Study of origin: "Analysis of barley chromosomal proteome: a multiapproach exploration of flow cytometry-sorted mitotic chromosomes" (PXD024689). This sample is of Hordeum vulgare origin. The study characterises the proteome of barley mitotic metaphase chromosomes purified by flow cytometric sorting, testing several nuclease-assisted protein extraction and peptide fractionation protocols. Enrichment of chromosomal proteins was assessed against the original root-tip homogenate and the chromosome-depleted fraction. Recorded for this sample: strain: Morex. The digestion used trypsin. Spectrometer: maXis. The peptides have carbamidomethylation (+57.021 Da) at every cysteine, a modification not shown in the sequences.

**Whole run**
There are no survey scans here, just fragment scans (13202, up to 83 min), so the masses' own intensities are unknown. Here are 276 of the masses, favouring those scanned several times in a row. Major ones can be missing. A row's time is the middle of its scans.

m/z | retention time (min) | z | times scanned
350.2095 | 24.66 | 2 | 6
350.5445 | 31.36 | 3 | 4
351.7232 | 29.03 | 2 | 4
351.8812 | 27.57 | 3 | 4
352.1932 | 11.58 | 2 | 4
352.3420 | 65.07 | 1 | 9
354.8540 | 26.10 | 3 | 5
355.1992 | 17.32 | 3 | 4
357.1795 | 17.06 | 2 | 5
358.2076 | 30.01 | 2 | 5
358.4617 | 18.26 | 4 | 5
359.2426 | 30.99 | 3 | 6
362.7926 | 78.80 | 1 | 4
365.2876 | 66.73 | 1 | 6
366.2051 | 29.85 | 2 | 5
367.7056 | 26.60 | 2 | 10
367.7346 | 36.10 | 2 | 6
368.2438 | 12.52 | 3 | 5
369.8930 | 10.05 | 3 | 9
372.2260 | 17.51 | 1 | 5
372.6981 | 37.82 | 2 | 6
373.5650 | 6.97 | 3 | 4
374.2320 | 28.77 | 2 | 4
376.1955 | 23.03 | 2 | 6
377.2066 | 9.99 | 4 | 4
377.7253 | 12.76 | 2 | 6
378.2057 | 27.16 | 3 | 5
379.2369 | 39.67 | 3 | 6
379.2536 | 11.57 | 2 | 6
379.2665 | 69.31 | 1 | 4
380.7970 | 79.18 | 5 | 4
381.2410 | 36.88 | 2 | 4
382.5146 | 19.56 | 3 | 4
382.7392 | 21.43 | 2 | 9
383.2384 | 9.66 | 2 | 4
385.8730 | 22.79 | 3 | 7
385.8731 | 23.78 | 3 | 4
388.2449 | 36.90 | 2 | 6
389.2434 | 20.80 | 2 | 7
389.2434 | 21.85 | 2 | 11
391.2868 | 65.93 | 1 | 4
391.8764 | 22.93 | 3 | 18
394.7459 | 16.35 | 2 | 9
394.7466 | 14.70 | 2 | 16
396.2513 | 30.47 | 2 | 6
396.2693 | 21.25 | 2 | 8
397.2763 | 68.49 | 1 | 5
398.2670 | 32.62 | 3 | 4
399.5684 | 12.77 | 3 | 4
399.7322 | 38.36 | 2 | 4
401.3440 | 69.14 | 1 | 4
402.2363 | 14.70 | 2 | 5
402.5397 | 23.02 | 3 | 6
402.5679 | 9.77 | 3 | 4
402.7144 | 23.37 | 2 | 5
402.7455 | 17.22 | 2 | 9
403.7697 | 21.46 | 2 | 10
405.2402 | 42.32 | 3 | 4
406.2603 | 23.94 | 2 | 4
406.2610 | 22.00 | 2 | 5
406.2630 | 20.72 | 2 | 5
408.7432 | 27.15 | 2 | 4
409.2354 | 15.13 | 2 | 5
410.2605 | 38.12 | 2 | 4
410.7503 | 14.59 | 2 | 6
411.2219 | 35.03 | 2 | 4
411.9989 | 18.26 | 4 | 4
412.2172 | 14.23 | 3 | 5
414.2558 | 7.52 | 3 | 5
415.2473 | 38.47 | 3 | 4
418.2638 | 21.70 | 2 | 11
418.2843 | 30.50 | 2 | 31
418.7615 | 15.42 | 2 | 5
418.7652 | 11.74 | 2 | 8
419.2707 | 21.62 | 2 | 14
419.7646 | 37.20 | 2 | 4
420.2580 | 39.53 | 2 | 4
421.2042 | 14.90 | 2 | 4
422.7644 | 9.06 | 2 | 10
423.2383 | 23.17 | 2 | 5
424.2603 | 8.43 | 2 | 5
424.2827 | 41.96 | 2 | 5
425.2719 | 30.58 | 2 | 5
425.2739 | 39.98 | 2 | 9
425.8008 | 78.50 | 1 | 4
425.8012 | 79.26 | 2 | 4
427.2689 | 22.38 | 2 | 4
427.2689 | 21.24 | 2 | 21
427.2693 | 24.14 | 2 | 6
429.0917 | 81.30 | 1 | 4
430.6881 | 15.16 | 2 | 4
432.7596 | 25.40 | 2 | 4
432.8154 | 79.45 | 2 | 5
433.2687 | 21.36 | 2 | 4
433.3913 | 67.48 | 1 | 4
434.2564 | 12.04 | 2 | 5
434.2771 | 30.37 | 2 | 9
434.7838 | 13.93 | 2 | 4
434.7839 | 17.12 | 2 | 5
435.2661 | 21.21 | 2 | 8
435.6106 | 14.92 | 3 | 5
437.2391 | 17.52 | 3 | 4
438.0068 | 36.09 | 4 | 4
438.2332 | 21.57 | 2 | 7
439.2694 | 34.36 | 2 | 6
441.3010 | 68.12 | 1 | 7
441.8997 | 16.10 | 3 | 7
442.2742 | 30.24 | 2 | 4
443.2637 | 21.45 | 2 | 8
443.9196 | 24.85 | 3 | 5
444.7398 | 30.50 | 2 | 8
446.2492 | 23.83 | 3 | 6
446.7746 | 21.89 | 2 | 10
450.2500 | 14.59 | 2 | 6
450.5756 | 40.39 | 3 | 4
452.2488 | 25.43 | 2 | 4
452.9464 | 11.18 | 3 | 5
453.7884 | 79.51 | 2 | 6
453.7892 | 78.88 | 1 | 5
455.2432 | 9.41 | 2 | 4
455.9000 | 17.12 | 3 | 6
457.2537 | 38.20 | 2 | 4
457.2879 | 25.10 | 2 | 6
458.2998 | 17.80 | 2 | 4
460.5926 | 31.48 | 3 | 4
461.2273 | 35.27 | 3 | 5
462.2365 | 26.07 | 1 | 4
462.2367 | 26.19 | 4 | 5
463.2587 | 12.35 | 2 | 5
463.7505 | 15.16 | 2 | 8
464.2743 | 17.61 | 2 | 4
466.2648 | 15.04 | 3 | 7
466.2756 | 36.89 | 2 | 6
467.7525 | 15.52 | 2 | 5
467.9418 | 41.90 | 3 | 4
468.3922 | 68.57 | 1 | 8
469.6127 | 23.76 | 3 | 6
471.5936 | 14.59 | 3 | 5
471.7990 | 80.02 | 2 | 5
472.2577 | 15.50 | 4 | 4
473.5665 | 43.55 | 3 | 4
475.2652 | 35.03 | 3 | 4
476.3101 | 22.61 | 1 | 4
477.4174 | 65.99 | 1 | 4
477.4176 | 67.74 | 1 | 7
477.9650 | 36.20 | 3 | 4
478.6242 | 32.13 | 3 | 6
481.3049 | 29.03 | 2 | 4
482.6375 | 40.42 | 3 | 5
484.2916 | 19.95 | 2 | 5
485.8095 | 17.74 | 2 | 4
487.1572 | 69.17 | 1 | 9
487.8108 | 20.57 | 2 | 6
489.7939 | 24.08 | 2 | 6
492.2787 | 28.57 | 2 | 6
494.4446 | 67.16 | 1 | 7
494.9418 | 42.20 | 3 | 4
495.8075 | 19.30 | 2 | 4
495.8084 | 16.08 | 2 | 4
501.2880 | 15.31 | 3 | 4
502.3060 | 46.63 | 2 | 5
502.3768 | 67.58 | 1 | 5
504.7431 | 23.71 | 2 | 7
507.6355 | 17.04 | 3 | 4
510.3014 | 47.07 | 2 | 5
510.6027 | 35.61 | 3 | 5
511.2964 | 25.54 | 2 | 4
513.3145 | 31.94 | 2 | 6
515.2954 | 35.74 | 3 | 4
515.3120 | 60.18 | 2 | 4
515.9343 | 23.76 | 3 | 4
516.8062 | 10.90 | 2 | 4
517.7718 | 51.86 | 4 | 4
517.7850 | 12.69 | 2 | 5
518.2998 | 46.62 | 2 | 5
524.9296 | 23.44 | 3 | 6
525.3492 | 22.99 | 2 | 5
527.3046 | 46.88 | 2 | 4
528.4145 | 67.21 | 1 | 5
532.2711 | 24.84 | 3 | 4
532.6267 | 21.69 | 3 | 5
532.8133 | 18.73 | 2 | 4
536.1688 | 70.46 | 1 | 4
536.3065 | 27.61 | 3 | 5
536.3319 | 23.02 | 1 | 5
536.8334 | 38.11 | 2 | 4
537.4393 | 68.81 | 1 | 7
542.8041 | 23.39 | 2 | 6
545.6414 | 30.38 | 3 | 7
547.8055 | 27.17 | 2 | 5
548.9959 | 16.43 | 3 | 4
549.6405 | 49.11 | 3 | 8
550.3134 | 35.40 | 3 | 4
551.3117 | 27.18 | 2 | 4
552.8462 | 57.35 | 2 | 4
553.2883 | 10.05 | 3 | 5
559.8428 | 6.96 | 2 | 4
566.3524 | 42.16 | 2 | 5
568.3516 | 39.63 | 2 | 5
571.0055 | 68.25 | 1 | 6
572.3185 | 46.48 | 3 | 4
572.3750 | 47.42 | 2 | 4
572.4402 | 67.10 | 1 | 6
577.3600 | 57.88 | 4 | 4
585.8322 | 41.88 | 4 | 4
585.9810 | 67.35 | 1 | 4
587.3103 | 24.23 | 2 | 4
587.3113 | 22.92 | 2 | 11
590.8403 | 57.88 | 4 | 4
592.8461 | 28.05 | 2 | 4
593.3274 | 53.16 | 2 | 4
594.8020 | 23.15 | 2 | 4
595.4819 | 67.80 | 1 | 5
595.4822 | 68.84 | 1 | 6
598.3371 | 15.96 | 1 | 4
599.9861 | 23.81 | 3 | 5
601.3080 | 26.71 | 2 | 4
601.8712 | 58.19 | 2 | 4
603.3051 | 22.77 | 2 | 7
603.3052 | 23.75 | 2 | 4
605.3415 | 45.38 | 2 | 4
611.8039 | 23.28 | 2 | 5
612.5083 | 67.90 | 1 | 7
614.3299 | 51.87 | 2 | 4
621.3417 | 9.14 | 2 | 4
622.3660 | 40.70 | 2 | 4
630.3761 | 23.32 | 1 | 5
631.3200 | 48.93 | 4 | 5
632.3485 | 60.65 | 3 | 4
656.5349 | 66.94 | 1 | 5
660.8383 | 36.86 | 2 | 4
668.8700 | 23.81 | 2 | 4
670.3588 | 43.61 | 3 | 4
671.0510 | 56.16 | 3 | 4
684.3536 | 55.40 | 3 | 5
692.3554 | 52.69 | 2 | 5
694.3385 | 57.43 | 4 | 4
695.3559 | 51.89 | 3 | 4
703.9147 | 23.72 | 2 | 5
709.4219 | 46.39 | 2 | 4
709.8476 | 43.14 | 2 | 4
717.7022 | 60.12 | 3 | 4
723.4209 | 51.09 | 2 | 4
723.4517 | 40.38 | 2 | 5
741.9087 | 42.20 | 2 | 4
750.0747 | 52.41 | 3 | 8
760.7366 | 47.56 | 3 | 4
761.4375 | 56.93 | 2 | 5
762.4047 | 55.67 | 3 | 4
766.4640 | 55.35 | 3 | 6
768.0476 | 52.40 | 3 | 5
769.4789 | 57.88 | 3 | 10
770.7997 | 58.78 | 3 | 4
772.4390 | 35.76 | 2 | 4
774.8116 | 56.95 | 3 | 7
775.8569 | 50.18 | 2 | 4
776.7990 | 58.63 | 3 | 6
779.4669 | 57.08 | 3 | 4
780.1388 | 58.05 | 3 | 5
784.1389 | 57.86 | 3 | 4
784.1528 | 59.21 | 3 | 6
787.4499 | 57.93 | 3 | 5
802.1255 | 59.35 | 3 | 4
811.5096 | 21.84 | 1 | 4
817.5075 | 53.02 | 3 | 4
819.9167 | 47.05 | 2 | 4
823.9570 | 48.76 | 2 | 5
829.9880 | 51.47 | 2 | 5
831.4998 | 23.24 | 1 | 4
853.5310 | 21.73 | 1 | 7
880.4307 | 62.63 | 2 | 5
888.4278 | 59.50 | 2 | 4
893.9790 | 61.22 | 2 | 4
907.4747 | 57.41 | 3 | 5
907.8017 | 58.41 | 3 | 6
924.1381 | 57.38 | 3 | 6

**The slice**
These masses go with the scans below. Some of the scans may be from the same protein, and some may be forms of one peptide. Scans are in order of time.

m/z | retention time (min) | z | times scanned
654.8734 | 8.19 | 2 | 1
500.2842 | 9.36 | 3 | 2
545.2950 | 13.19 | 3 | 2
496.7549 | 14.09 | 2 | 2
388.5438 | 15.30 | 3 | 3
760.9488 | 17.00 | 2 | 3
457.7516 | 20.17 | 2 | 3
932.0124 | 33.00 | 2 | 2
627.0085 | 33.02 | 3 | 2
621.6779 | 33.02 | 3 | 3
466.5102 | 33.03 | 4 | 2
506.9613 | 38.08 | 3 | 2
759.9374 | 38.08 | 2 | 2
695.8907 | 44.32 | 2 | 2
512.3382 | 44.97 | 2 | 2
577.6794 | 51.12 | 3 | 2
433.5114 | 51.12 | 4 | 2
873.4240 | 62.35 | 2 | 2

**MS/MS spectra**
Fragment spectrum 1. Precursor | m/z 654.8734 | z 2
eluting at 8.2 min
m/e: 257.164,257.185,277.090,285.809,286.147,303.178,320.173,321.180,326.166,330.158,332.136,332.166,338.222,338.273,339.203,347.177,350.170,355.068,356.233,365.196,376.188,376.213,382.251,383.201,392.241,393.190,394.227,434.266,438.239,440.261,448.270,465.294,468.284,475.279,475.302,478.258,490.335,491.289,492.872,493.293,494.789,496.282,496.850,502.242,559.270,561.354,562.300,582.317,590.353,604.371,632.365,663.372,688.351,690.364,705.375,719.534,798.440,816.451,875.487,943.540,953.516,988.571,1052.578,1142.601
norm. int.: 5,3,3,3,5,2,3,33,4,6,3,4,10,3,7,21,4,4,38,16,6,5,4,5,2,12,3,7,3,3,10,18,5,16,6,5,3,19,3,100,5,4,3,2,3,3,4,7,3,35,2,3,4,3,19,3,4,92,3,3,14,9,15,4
Best match: KQVHPDIGISSK (99%)
From: Histone H2B (F2DP48)
Explained peaks: 321.180 y3; 434.266 y4; 491.289 y5; 604.371 y6; 816.451 y8; 953.516 y9; 1052.578 y10; 257.164 b2; 356.233 b3; 493.293 b4; 590.353 b5; 705.375 b6; 875.487 b8; 438.239 b8²⁺; 988.571 b9; 494.789 b9²⁺; 798.440 y8-H2O; 582.317 y11-NH3²⁺; 338.222 b3-H2O; 339.203 b3-NH3; 475.279 b4-H2O; 688.351 b6-NH3; 365.196 internal QVH; 496.282 internal PDIGI

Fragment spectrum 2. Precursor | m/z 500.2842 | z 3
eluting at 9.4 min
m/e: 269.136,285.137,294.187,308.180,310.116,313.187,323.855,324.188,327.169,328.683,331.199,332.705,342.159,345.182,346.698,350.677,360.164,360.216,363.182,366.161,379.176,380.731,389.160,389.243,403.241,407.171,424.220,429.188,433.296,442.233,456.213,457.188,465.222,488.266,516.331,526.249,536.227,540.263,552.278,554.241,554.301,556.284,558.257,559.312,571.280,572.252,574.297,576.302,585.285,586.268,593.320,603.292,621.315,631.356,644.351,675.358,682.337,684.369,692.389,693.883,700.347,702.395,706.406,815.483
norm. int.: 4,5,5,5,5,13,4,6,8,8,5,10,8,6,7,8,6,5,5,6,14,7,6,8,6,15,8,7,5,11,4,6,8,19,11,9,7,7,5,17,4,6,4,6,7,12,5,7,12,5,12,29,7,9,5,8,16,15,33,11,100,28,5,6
Best match: IPSKEEIADRVNK (90%)
From: 5-methyltetrahydropteroyltriglutamate--homocysteine S-methyltransferase (LOC123397666, A0A8I6XN02)
Explained peaks: 516.331 y4; 631.356 y5; 702.395 y6; 815.483 y7; 684.369 b6

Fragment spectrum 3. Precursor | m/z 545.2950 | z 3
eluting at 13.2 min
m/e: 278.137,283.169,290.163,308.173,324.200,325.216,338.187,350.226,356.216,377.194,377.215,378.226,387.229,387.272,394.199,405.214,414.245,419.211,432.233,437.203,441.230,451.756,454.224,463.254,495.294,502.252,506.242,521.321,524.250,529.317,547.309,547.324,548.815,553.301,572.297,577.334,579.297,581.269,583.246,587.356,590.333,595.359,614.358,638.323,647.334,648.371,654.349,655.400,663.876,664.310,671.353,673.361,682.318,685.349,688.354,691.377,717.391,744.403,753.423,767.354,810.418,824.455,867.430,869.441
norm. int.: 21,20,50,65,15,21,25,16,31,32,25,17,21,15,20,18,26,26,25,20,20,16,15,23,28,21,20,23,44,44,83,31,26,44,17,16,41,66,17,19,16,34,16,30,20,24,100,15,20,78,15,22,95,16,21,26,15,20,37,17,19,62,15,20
Best match: HAVSEGTKAVTKFTSA (99%)
From: a variant or close relative of Histone H2B (F2DP48)
Explained peaks: 278.137 y3; 553.301 y5; 654.349 y6; 753.423 y7; 377.215 y7²⁺; 824.455 y8; 308.173 b3; 524.250 b5; 581.269 b6; 682.318 b7; 810.418 b8; 441.230 b9²⁺; 290.163 b3-H2O; 377.194 b4-H2O; 506.242 b5-H2O; 664.310 b7-H2O

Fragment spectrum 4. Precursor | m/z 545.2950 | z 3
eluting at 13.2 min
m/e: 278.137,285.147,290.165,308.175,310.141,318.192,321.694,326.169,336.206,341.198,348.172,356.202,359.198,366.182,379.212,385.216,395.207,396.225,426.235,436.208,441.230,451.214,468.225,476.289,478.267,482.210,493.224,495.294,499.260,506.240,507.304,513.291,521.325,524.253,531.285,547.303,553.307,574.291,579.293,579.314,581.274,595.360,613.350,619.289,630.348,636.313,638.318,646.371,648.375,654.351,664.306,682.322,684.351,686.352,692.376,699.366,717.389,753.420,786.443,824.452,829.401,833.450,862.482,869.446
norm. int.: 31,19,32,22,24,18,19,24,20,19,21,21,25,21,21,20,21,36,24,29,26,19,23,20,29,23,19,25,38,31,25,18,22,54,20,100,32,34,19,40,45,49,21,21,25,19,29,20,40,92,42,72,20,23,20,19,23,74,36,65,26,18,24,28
Same precursor as scan 3 and at about the same time. The peaks in common include scan 3's b6, b7, b9²⁺, y3, y5, y6, y7 and y8.
Best match: HAVSEGTKAVTKFTSA (99%)
From: a variant or close relative of Histone H2B (F2DP48)
Explained peaks: 278.137 y3; 553.307 y5; 654.351 y6; 753.420 y7; 824.452 y8; 308.175 b3; 395.207 b4; 524.253 b5; 581.274 b6; 682.322 b7; 441.230 b9²⁺; 547.303 y11-NH3²⁺; 290.165 b3-H2O; 506.240 b5-H2O; 664.306 b7-H2O; 476.289 internal VTKF; 478.267 internal TKFT

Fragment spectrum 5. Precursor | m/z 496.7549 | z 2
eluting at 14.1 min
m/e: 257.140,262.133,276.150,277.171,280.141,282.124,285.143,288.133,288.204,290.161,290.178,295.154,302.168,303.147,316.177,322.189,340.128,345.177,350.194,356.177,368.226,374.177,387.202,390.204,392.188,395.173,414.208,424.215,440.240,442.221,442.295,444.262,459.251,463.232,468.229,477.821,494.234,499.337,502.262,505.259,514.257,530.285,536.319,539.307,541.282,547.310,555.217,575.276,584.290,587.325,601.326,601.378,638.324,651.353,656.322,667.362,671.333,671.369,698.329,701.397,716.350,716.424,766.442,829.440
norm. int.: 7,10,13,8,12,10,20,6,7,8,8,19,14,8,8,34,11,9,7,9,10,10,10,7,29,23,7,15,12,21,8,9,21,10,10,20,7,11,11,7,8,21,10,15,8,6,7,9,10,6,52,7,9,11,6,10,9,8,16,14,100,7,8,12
Best match: YIDAAHFR (99%)
From: DUF642 domain-containing protein (LOC123427110, A0A8I6WVS3)
Explained peaks: 322.189 y2; 459.251 y3; 530.285 y4; 601.326 y5; 716.350 y6; 829.440 y7; 392.188 b3; 463.232 b4; 671.333 b6; 442.221 y3-NH3; 257.140 y4-NH3²⁺; 584.290 y5-NH3; 698.329 y6-H2O; 374.177 b3-H2O; 280.141 internal AAH; 356.177 internal AHF; 395.173 internal DAAH

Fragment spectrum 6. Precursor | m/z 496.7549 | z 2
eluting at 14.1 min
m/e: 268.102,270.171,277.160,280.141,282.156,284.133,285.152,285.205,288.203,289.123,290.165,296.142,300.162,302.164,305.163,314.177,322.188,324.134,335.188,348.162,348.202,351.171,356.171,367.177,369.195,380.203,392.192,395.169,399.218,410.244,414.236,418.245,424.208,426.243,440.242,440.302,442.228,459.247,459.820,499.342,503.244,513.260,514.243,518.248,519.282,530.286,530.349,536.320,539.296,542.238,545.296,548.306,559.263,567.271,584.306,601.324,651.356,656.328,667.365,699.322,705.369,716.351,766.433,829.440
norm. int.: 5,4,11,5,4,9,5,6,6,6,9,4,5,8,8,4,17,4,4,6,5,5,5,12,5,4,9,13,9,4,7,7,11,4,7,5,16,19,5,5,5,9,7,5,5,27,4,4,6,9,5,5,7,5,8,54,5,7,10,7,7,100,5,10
Same precursor as scan 5 and at about the same time. Recurring here: scan 5's y2, y3, y4, y5, y6 and y7.
Best match: YIDAAHFR (99%)
From: DUF642 domain-containing protein (LOC123427110, A0A8I6WVS3)
Explained peaks: 322.188 y2; 459.247 y3; 530.286 y4; 601.324 y5; 716.351 y6; 829.440 y7; 277.160 b2; 305.163 y2-NH3; 442.228 y3-NH3; 513.260 y4-NH3; 699.322 y6-NH3; 280.141 internal AAH; 356.171 internal AHF; 395.169 internal DAAH

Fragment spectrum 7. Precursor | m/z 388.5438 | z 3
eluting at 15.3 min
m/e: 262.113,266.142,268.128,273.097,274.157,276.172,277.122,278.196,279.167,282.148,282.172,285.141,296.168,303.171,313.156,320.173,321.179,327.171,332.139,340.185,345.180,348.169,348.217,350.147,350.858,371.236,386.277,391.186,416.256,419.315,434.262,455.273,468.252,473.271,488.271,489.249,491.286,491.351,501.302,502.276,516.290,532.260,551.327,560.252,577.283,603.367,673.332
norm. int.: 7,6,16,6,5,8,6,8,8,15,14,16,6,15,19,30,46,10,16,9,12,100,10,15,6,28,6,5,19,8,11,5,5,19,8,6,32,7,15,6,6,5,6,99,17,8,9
Compared with scan 1, this peptide measures about 145.12 Da lighter. The peaks in common include that scan's y3, y4 and y5. Shifted by that mass: scan 1's b4 to 348.169 (b3 here), b6 to 560.252 (b5 here).
Best match: [-17.0265]-QVHPDIGISSK (99%)
From: Histone H2B (F2DP48)
Explained peaks: 321.179 y3; 434.262 y4; 491.286 y5; 348.169 b3; 560.252 b5; 673.332 b6; 303.171 y3-H2O; 416.256 y4-H2O; 473.271 y5-H2O; 468.252 y9-H2O²⁺; 320.173 a3; 345.180 internal GISS; 350.147 internal HPD

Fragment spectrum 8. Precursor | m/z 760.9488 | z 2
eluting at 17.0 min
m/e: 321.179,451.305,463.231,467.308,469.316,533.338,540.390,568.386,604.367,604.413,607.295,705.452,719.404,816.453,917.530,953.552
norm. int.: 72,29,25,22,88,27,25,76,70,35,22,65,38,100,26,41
Against scan 1, this peptide measures about 212.15 Da heavier. Shared peaks include scan 1's y3, y6 and y8. Shifted by that mass: scan 1's b2 to 469.316 (b4 here), b3 to 568.386 (b5 here), b4 to 705.452 (b6 here), b6 to 917.530 (b8 here).
Best match: VLKQVHPDIGISSK (90%)
From: Histone H2B (F2DP48)
Explained peaks: 321.179 y3; 604.367 y6; 719.404 y7; 816.453 y8; 469.316 b4; 568.386 b5; 705.452 b6; 917.530 b8; 451.305 b4-H2O; 540.390 a5; 463.231 internal HPDI

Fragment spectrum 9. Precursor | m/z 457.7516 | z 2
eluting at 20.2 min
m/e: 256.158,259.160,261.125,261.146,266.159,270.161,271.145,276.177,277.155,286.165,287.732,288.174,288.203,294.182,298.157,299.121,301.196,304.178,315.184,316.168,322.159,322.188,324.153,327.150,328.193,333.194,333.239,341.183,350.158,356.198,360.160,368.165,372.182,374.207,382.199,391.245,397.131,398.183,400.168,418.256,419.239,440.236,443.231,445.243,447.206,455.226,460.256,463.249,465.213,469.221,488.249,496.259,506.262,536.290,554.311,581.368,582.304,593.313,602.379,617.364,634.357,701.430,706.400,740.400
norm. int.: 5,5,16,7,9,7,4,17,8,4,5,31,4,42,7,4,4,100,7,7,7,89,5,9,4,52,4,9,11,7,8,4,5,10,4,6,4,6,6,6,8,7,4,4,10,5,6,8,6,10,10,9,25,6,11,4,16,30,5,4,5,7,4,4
Best match: HAIPYWK (90%)
From: DUF642 domain-containing protein (LOC123427110, A0A8I6WVS3)
Explained peaks: 333.194 y2; 496.259 y3; 593.313 y4; 706.400 y5; 322.188 b3; 419.239 b4; 582.304 b5; 315.184 y2-H2O; 316.168 y2-NH3; 304.178 b3-H2O; 391.245 a4; 554.311 a5; 261.125 internal PY; 374.207 internal IPY; 447.206 internal PYW

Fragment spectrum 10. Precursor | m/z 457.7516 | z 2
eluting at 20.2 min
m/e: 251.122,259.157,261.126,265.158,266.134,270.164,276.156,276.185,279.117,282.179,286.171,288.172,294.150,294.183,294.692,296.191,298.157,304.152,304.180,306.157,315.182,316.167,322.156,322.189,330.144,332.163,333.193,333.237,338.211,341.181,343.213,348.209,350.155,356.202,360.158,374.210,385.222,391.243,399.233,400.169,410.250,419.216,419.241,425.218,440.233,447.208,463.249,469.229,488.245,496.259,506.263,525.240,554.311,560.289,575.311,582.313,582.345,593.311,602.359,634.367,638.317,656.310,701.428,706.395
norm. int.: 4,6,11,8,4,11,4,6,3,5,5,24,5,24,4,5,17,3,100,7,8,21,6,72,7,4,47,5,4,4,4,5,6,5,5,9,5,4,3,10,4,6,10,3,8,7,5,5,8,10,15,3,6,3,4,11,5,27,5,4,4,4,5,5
Same precursor as scan 9 and at about the same time. The peaks in common include that scan's b3, b4, y2, y3, y4 and y5.
Best match: HAIPYWK (95%)
From: DUF642 domain-containing protein (LOC123427110, A0A8I6WVS3)
Explained peaks: 333.193 y2; 496.259 y3; 593.311 y4; 706.395 y5; 322.189 b3; 419.241 b4; 315.182 y2-H2O; 316.167 y2-NH3; 304.180 b3-H2O; 261.126 internal PY; 322.156 internal YW-CO; 350.155 internal YW; 374.210 internal IPY; 447.208 internal PYW; 560.289 internal IPYW

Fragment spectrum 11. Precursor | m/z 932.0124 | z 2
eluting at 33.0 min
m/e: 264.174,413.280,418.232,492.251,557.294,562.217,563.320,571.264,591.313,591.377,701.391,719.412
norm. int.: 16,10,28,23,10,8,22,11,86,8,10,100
Best match: KYAEVKPALTNMVEAAK (90%)
From: 5-methyltetrahydropteroyltriglutamate--homocysteine S-methyltransferase (LOC123397666, A0A8I6XN02)
Explained peaks: 418.232 y4; 492.251 b4; 591.313 b5; 719.412 b6; 701.391 b6-H2O; 264.174 a2; 563.320 a5

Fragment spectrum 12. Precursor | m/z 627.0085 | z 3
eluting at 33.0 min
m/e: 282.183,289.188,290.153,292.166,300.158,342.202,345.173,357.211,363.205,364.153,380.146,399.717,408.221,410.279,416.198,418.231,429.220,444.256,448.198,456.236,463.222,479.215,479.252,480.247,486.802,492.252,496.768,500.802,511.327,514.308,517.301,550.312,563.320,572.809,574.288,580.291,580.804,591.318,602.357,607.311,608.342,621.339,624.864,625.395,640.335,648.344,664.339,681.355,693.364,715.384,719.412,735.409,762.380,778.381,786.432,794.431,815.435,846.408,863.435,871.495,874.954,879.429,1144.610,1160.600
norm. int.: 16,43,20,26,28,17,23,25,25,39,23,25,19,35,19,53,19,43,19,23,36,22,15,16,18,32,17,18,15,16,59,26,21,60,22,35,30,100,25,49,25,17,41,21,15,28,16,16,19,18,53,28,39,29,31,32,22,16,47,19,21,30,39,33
Against scan 11, this peptide measures about 15.99 Da heavier. The peaks in common include scan 11's b4, b5, b6 and y4.
Best match: KYAEVKPALTNM[+15.9949]VEAAK (99%)
From: 5-methyltetrahydropteroyltriglutamate--homocysteine S-methyltransferase (LOC123397666, A0A8I6XN02)
Explained peaks: 289.188 y3; 418.231 y4; 517.301 y5; 664.339 y6; 778.381 y7; 879.429 y8; 496.768 y9²⁺; 1160.600 y11; 580.804 y11²⁺; 794.431 y15²⁺; 292.166 b2; 363.205 b3; 492.252 b4; 591.318 b5; 719.412 b6; 444.256 b8²⁺; 500.802 b9²⁺; 608.342 b11²⁺; 815.435 y8-CH4SO; 574.288 b5-NH3; 563.320 a5; 621.339 parent-NH3³⁺; 282.183 internal PAL; 300.158 internal AEV; 364.153 internal YAE; 410.279 internal KPAL; 463.222 internal YAEV

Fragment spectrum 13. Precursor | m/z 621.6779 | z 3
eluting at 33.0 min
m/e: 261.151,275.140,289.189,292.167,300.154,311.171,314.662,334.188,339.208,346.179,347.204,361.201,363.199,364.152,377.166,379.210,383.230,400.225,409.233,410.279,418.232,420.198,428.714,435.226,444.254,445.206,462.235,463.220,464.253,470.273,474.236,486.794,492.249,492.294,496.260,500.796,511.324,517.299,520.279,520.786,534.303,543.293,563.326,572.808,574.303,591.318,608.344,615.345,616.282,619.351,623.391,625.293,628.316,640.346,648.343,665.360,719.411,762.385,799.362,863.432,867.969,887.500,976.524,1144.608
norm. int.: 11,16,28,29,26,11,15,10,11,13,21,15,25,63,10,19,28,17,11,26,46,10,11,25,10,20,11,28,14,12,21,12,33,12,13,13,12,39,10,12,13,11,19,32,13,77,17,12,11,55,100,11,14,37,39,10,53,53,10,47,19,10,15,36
The same neutral mass as scan 11, in a different charge state and at about the same time. The peaks in common include that scan's b4, b5, b6 and y4.
Best match: KYAEVKPALTNMVEAAK (99%)
From: 5-methyltetrahydropteroyltriglutamate--homocysteine S-methyltransferase (LOC123397666, A0A8I6XN02)
Explained peaks: 289.189 y3; 418.232 y4; 517.299 y5; 648.343 y6; 762.385 y7; 863.432 y8; 976.524 y9; 1144.608 y11; 572.808 y11²⁺; 867.969 y16²⁺; 292.167 b2; 363.199 b3; 492.249 b4; 591.318 b5; 719.411 b6; 887.500 b8; 444.254 b8²⁺; 500.796 b9²⁺; 608.344 b11²⁺; 400.225 y4-H2O; 275.140 b2-NH3; 346.179 b3-NH3; 474.236 b4-H2O; 665.360 b12-NH3²⁺; 464.253 a4; 563.326 a5; 300.154 internal AEV; 364.152 internal YAE; 383.230 internal PALT; 410.279 internal KPAL; 463.220 internal YAEV; 628.316 internal PALTNM

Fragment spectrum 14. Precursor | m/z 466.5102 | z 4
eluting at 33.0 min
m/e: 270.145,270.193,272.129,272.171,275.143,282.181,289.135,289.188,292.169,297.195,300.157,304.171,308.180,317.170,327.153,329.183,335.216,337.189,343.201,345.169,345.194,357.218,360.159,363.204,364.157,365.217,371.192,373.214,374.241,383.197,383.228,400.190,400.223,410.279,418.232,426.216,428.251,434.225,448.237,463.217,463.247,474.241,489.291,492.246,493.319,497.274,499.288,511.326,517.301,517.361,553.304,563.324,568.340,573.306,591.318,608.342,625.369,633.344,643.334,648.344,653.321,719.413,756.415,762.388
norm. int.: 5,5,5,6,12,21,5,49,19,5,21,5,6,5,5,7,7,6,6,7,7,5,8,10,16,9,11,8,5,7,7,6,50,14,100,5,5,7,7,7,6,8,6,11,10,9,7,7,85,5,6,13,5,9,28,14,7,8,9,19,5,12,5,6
The same neutral mass as scan 13, in a different charge state and at about the same time. The peaks in common include scan 13's b5, b6, b11²⁺, y3, y4, y5, y6 and y7.
Best match: KYAEVKPALTNMVEAAK (99%)
From: 5-methyltetrahydropteroyltriglutamate--homocysteine S-methyltransferase (LOC123397666, A0A8I6XN02)
Explained peaks: 289.188 y3; 418.232 y4; 517.301 y5; 648.344 y6; 762.388 y7; 292.169 b2; 363.204 b3; 492.246 b4; 591.318 b5; 719.413 b6; 608.342 b11²⁺; 400.223 y4-H2O; 499.288 y5-H2O; 275.143 b2-NH3; 345.194 b3-H2O; 474.241 b4-H2O; 573.306 b5-H2O; 563.324 a5; 282.181 internal PAL; 297.195 internal KPA; 300.157 internal AEV; 329.183 internal LTN; 357.218 internal EVK; 360.159 internal MVE; 371.192 internal VEAA; 383.228 internal PALT; 410.279 internal KPAL; 428.251 internal AEVK; 497.274 internal PALTN

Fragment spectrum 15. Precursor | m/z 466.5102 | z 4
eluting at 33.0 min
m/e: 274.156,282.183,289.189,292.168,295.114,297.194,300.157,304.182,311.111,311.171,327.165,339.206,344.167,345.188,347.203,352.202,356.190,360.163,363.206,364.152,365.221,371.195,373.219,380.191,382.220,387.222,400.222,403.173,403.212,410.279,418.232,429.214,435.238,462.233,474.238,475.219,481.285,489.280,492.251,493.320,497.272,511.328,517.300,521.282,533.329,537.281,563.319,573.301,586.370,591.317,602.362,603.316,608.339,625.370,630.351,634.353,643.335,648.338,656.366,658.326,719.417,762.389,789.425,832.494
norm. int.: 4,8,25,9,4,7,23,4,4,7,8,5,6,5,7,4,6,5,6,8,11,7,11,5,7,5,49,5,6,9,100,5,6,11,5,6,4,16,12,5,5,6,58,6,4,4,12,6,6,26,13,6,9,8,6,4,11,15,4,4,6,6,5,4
Same precursor as scan 14 and at about the same time. Shared peaks include that scan's b5, b6, b11²⁺, y3, y4, y5, y6 and y7.
Best match: KYAEVKPALTNMVEAAK (99%)
From: 5-methyltetrahydropteroyltriglutamate--homocysteine S-methyltransferase (LOC123397666, A0A8I6XN02)
Explained peaks: 289.189 y3; 418.232 y4; 517.300 y5; 648.338 y6; 762.389 y7; 292.168 b2; 363.206 b3; 492.251 b4; 591.317 b5; 719.417 b6; 608.339 b11²⁺; 400.222 y4-H2O; 274.156 b2-H2O; 345.188 b3-H2O; 474.238 b4-H2O; 475.219 b4-NH3; 573.301 b5-H2O; 563.319 a5; 282.183 internal PAL; 297.194 internal KPA; 300.157 internal AEV; 360.163 internal MVE; 364.152 internal YAE; 371.195 internal VEAA; 410.279 internal KPAL; 497.272 internal PALTN

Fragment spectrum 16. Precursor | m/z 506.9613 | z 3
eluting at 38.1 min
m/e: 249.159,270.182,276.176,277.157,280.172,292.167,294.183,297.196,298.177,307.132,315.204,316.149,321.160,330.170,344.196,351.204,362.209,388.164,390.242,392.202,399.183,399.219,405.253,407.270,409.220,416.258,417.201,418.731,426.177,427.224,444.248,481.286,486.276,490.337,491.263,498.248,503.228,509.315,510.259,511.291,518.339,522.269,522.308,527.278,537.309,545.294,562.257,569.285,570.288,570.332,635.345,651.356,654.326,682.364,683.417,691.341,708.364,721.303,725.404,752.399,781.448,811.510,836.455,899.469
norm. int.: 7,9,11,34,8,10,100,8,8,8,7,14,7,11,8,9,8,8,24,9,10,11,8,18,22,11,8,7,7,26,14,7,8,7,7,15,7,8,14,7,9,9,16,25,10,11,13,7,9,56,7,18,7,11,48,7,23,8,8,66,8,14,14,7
Best match: KSVETYKIYIFK (99%)
From: Histone H2B (F2DP48)
Explained peaks: 294.183 y2; 407.270 y3; 570.332 y4; 683.417 y5; 811.510 y6; 315.204 b3; 444.248 b4; 545.294 b5; 708.364 b6; 836.455 b7; 418.731 b7²⁺; 277.157 y2-NH3; 390.242 y3-NH3; 297.196 b3-H2O; 298.177 b3-NH3; 427.224 b4-NH3; 292.167 internal YK; 330.170 internal VET; 405.253 internal YKI; 417.201 internal SVET; 518.339 internal KIYI; 537.309 internal IYIF

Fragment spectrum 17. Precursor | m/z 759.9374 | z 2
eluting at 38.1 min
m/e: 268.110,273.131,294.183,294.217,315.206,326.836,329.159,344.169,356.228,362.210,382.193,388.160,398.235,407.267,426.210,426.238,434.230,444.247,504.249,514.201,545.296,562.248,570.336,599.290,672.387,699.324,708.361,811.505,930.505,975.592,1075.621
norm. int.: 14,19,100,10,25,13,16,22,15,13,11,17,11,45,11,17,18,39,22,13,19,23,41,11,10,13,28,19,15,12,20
Same neutral mass as scan 16, at another charge and at about the same time. Shared peaks include scan 16's b3, b4, b5, b6, y2, y3, y4 and y6.
Best match: KSVETYKIYIFK (99%)
From: Histone H2B (F2DP48)
Explained peaks: 294.183 y2; 407.267 y3; 570.336 y4; 811.505 y6; 1075.621 y8; 315.206 b3; 444.247 b4; 545.296 b5; 708.361 b6; 426.238 b4-H2O

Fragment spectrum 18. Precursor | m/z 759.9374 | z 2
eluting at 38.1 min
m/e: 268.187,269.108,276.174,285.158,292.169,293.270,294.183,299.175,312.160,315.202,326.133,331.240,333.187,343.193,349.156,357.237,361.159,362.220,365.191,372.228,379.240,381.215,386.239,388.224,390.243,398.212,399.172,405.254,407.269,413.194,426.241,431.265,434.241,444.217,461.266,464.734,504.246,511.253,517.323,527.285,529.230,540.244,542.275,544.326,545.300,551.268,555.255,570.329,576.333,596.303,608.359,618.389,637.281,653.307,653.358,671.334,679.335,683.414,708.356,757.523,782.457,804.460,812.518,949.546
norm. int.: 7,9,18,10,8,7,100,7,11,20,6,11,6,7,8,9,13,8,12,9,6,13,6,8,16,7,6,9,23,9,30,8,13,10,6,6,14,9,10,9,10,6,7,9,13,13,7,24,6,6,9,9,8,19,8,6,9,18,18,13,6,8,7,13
The same precursor as scan 17 and at about the same time. Shared peaks include scan 17's b3, b5, b6, y2, y3 and y4.
Best match: KSVETYKIYIFK (99%)
From: Histone H2B (F2DP48)
Explained peaks: 294.183 y2; 407.269 y3; 570.329 y4; 683.414 y5; 315.202 b3; 545.300 b5; 708.356 b6; 949.546 b8; 390.243 y3-NH3; 426.241 b4-H2O; 527.285 b5-H2O; 405.254 internal YKI

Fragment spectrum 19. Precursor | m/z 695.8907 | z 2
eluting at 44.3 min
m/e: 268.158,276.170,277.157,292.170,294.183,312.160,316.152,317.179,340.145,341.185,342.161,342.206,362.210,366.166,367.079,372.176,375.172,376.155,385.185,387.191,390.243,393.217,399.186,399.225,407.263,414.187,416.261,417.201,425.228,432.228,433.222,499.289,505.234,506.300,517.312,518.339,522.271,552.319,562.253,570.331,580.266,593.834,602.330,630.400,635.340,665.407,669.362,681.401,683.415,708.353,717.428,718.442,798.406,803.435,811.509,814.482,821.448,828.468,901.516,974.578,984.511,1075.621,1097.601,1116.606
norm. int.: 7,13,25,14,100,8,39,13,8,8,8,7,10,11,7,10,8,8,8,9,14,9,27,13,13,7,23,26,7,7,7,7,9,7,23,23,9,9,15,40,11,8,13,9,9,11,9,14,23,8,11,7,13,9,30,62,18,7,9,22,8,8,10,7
Against scan 17, this peptide measures about 128.09 Da lighter. Shared peaks include that scan's y2, y3, y4, y6 and y8. Moved by the same mass: that scan's b4 to 316.152 (b3 here), b5 to 417.201 (b4 here), b6 to 580.266 (b5 here).
Best match: SVETYKIYIFK (99%)
From: Histone H2B (F2DP48)
Explained peaks: 294.183 y2; 407.263 y3; 570.331 y4; 683.415 y5; 342.206 y5²⁺; 811.509 y6; 974.578 y7; 1075.621 y8; 316.152 b3; 417.201 b4; 580.266 b5; 708.353 b6; 821.448 b7; 984.511 b8; 1097.601 b9; 276.170 y2-H2O; 277.157 y2-NH3; 390.243 y3-NH3; 552.319 y4-H2O; 593.834 y9-H2O²⁺; 399.186 b4-H2O; 562.253 b5-H2O; 803.435 b7-H2O; 393.217 internal TYK; 506.300 internal TYKI; 518.339 internal KIYI

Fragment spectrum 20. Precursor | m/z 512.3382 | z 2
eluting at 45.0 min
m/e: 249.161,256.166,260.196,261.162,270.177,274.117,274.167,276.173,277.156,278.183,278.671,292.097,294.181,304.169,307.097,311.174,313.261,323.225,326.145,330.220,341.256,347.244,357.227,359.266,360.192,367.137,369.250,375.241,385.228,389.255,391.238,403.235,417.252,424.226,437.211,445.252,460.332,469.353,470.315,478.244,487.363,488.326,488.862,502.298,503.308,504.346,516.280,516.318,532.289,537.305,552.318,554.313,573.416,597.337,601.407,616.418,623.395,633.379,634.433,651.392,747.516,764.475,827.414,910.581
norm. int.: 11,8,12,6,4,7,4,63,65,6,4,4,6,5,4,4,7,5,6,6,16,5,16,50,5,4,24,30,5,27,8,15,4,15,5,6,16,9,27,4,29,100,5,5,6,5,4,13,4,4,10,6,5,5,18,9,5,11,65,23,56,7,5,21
Best match: IYIFKVLK (55%); alternatively LYIFKVLK (40%)
From: Histone H2B (F2DP48)
Explained peaks for the first candidate: 260.196 y2; 359.266 y3; 487.363 y4; 634.433 y5; 747.516 y6; 910.581 y7; 277.156 b2; 537.305 b4; 764.475 b6; 341.256 y3-H2O; 469.353 y4-H2O; 249.161 a2; 375.241 internal FKV; 389.255 internal IFK; 424.226 internal YIF; 488.326 internal IFKV; 552.318 internal YIFK

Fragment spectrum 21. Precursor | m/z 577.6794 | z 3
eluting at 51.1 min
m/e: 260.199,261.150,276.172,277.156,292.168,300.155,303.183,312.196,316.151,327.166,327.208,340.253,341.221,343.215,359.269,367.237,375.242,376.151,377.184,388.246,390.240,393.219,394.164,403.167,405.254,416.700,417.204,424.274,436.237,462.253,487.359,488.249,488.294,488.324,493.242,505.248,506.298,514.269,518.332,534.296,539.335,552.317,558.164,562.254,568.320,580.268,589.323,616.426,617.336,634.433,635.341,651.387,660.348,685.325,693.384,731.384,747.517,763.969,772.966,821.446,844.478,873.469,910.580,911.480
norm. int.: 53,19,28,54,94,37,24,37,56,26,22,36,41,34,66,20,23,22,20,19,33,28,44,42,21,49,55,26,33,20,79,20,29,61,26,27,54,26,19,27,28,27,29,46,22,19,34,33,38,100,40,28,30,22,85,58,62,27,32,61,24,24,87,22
Compared with scan 19, this peptide measures about 340.25 Da heavier. Shared peaks include that scan's b3, b4, b5 and b7. Moved by the same mass: scan 19's y2 to 634.433 (y5 here), y3 to 747.517 (y6 here), y4 to 910.580 (y7 here).
Best match: SVETYKIYIFKVLK (99%)
From: Histone H2B (F2DP48)
Explained peaks: 260.199 y2; 359.269 y3; 487.359 y4; 634.433 y5; 747.517 y6; 910.580 y7; 772.966 y12²⁺; 316.151 b3; 417.204 b4; 580.268 b5; 821.446 b7; 763.969 y12-H2O²⁺; 562.254 b5-H2O; 375.242 internal FKV; 376.151 internal ETY-H2O; 390.240 internal IYI; 393.219 internal TYK; 394.164 internal ETY; 405.254 internal YKI; 488.324 internal IFKV; 506.298 internal TYKI; 568.320 internal YKIY
Likely interfering peptide: TPLLAAWVER/2 at m/z 578.34, with 312.196 b3; 660.348 y5; 731.384 y6; 844.478 y7

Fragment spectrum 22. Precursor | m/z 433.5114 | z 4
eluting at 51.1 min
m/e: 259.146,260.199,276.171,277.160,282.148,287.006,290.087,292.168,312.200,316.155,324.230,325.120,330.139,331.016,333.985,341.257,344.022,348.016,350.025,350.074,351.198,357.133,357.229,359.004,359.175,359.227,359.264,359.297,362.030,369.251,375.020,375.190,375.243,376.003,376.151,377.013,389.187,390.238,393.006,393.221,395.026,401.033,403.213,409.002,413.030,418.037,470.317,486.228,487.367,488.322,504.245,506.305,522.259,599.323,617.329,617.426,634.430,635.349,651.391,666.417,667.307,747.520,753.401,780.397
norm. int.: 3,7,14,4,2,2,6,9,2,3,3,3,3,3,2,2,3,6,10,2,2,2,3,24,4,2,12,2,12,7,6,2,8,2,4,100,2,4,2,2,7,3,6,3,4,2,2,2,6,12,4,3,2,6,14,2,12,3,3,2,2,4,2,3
Same neutral mass as scan 21, at another charge and at about the same time. Recurring here: scan 21's b3, y2, y3, y4, y5 and y6.
Best match: SVETYKIYIFKVLK (90%)
From: Histone H2B (F2DP48)
Explained peaks: 260.199 y2; 359.264 y3; 487.367 y4; 634.430 y5; 747.520 y6; 316.155 b3; 341.257 y3-H2O

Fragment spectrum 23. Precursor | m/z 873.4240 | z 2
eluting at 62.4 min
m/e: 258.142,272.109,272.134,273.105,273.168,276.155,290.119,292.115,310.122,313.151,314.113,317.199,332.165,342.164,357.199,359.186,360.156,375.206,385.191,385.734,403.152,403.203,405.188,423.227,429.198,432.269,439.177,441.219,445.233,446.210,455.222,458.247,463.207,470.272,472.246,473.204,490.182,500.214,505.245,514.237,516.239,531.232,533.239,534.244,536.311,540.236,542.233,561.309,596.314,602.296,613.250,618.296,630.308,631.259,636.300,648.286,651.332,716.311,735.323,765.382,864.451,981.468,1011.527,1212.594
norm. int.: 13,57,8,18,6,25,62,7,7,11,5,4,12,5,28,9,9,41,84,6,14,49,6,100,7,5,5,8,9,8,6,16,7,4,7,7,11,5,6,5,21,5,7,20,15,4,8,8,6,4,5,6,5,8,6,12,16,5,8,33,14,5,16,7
Best match: AMSIMNSFVNDIFEK (99%)
From: a variant or close relative of Histone H2B (F2DP48)
Explained peaks: 276.155 y2; 423.227 y3; 536.311 y4; 651.332 y5; 765.382 y6; 864.451 y7; 1011.527 y8; 1212.594 y10; 290.119 b3; 403.203 b4; 534.244 b5; 648.286 b6; 735.323 b7; 981.468 b9; 258.142 y2-H2O; 272.109 b3-H2O; 385.191 b4-H2O; 516.239 b5-H2O; 631.259 b6-NH3; 375.206 a4; 332.165 internal MSI; 446.210 internal SIMN; 463.207 internal MSIM

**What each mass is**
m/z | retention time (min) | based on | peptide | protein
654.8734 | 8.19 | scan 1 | KQVHPDIGISSK | Histone H2B (F2DP48)
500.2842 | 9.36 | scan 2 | IPSKEEIADRVNK | 5-methyltetrahydropteroyltriglutamate--homocysteine S-methyltransferase (A0A8I6XN02)
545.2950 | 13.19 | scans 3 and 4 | HAVSEGTKAVTKFTSA | a variant or close relative of Histone H2B (F2DP48)
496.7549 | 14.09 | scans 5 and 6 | YIDAAHFR | DUF642 domain-containing protein (A0A8I6WVS3)
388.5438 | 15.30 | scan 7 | [-17.0265]-QVHPDIGISSK | Histone H2B (F2DP48)
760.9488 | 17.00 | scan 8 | VLKQVHPDIGISSK | Histone H2B (F2DP48)
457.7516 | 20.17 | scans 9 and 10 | HAIPYWK | DUF642 domain-containing protein (A0A8I6WVS3)
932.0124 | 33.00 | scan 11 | KYAEVKPALTNMVEAAK | 5-methyltetrahydropteroyltriglutamate--homocysteine S-methyltransferase (A0A8I6XN02)
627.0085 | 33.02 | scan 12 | KYAEVKPALTNM[+15.9949]VEAAK | 5-methyltetrahydropteroyltriglutamate--homocysteine S-methyltransferase (A0A8I6XN02)
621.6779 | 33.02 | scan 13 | KYAEVKPALTNMVEAAK | 5-methyltetrahydropteroyltriglutamate--homocysteine S-methyltransferase (A0A8I6XN02)
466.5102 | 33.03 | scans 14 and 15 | KYAEVKPALTNMVEAAK | 5-methyltetrahydropteroyltriglutamate--homocysteine S-methyltransferase (A0A8I6XN02)
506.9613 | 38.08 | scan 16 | KSVETYKIYIFK | Histone H2B (F2DP48)
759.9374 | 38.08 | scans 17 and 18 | KSVETYKIYIFK | Histone H2B (F2DP48)
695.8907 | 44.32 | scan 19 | SVETYKIYIFK | Histone H2B (F2DP48)
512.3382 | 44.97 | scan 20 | IYIFKVLK (I or L uncertain) | Histone H2B (F2DP48)
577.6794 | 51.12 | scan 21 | SVETYKIYIFKVLK | Histone H2B (F2DP48)
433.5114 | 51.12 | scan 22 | SVETYKIYIFKVLK | Histone H2B (F2DP48)
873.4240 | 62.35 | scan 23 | AMSIMNSFVNDIFEK | a variant or close relative of Histone H2B (F2DP48)

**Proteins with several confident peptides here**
- Scans 1, 3, 4, 7, 8, 16, 17, 18, 19, 20, 21, 22 and 23: 9 peptides of Histone H2B (F2DP48) or of its close relatives.
- Scans 2, 11, 12, 13, 14 and 15: 2 peptides of 5-methyltetrahydropteroyltriglutamate--homocysteine S-methyltransferase (LOC123397666, A0A8I6XN02). These scans cover residues 705-717 and 739-755 of its 765 residues.
- Scans 5, 6, 9 and 10: 2 peptides of DUF642 domain-containing protein (LOC123427110, A0A8I6WVS3). These scans cover residues 117-123 and 311-318 of its 446 residues.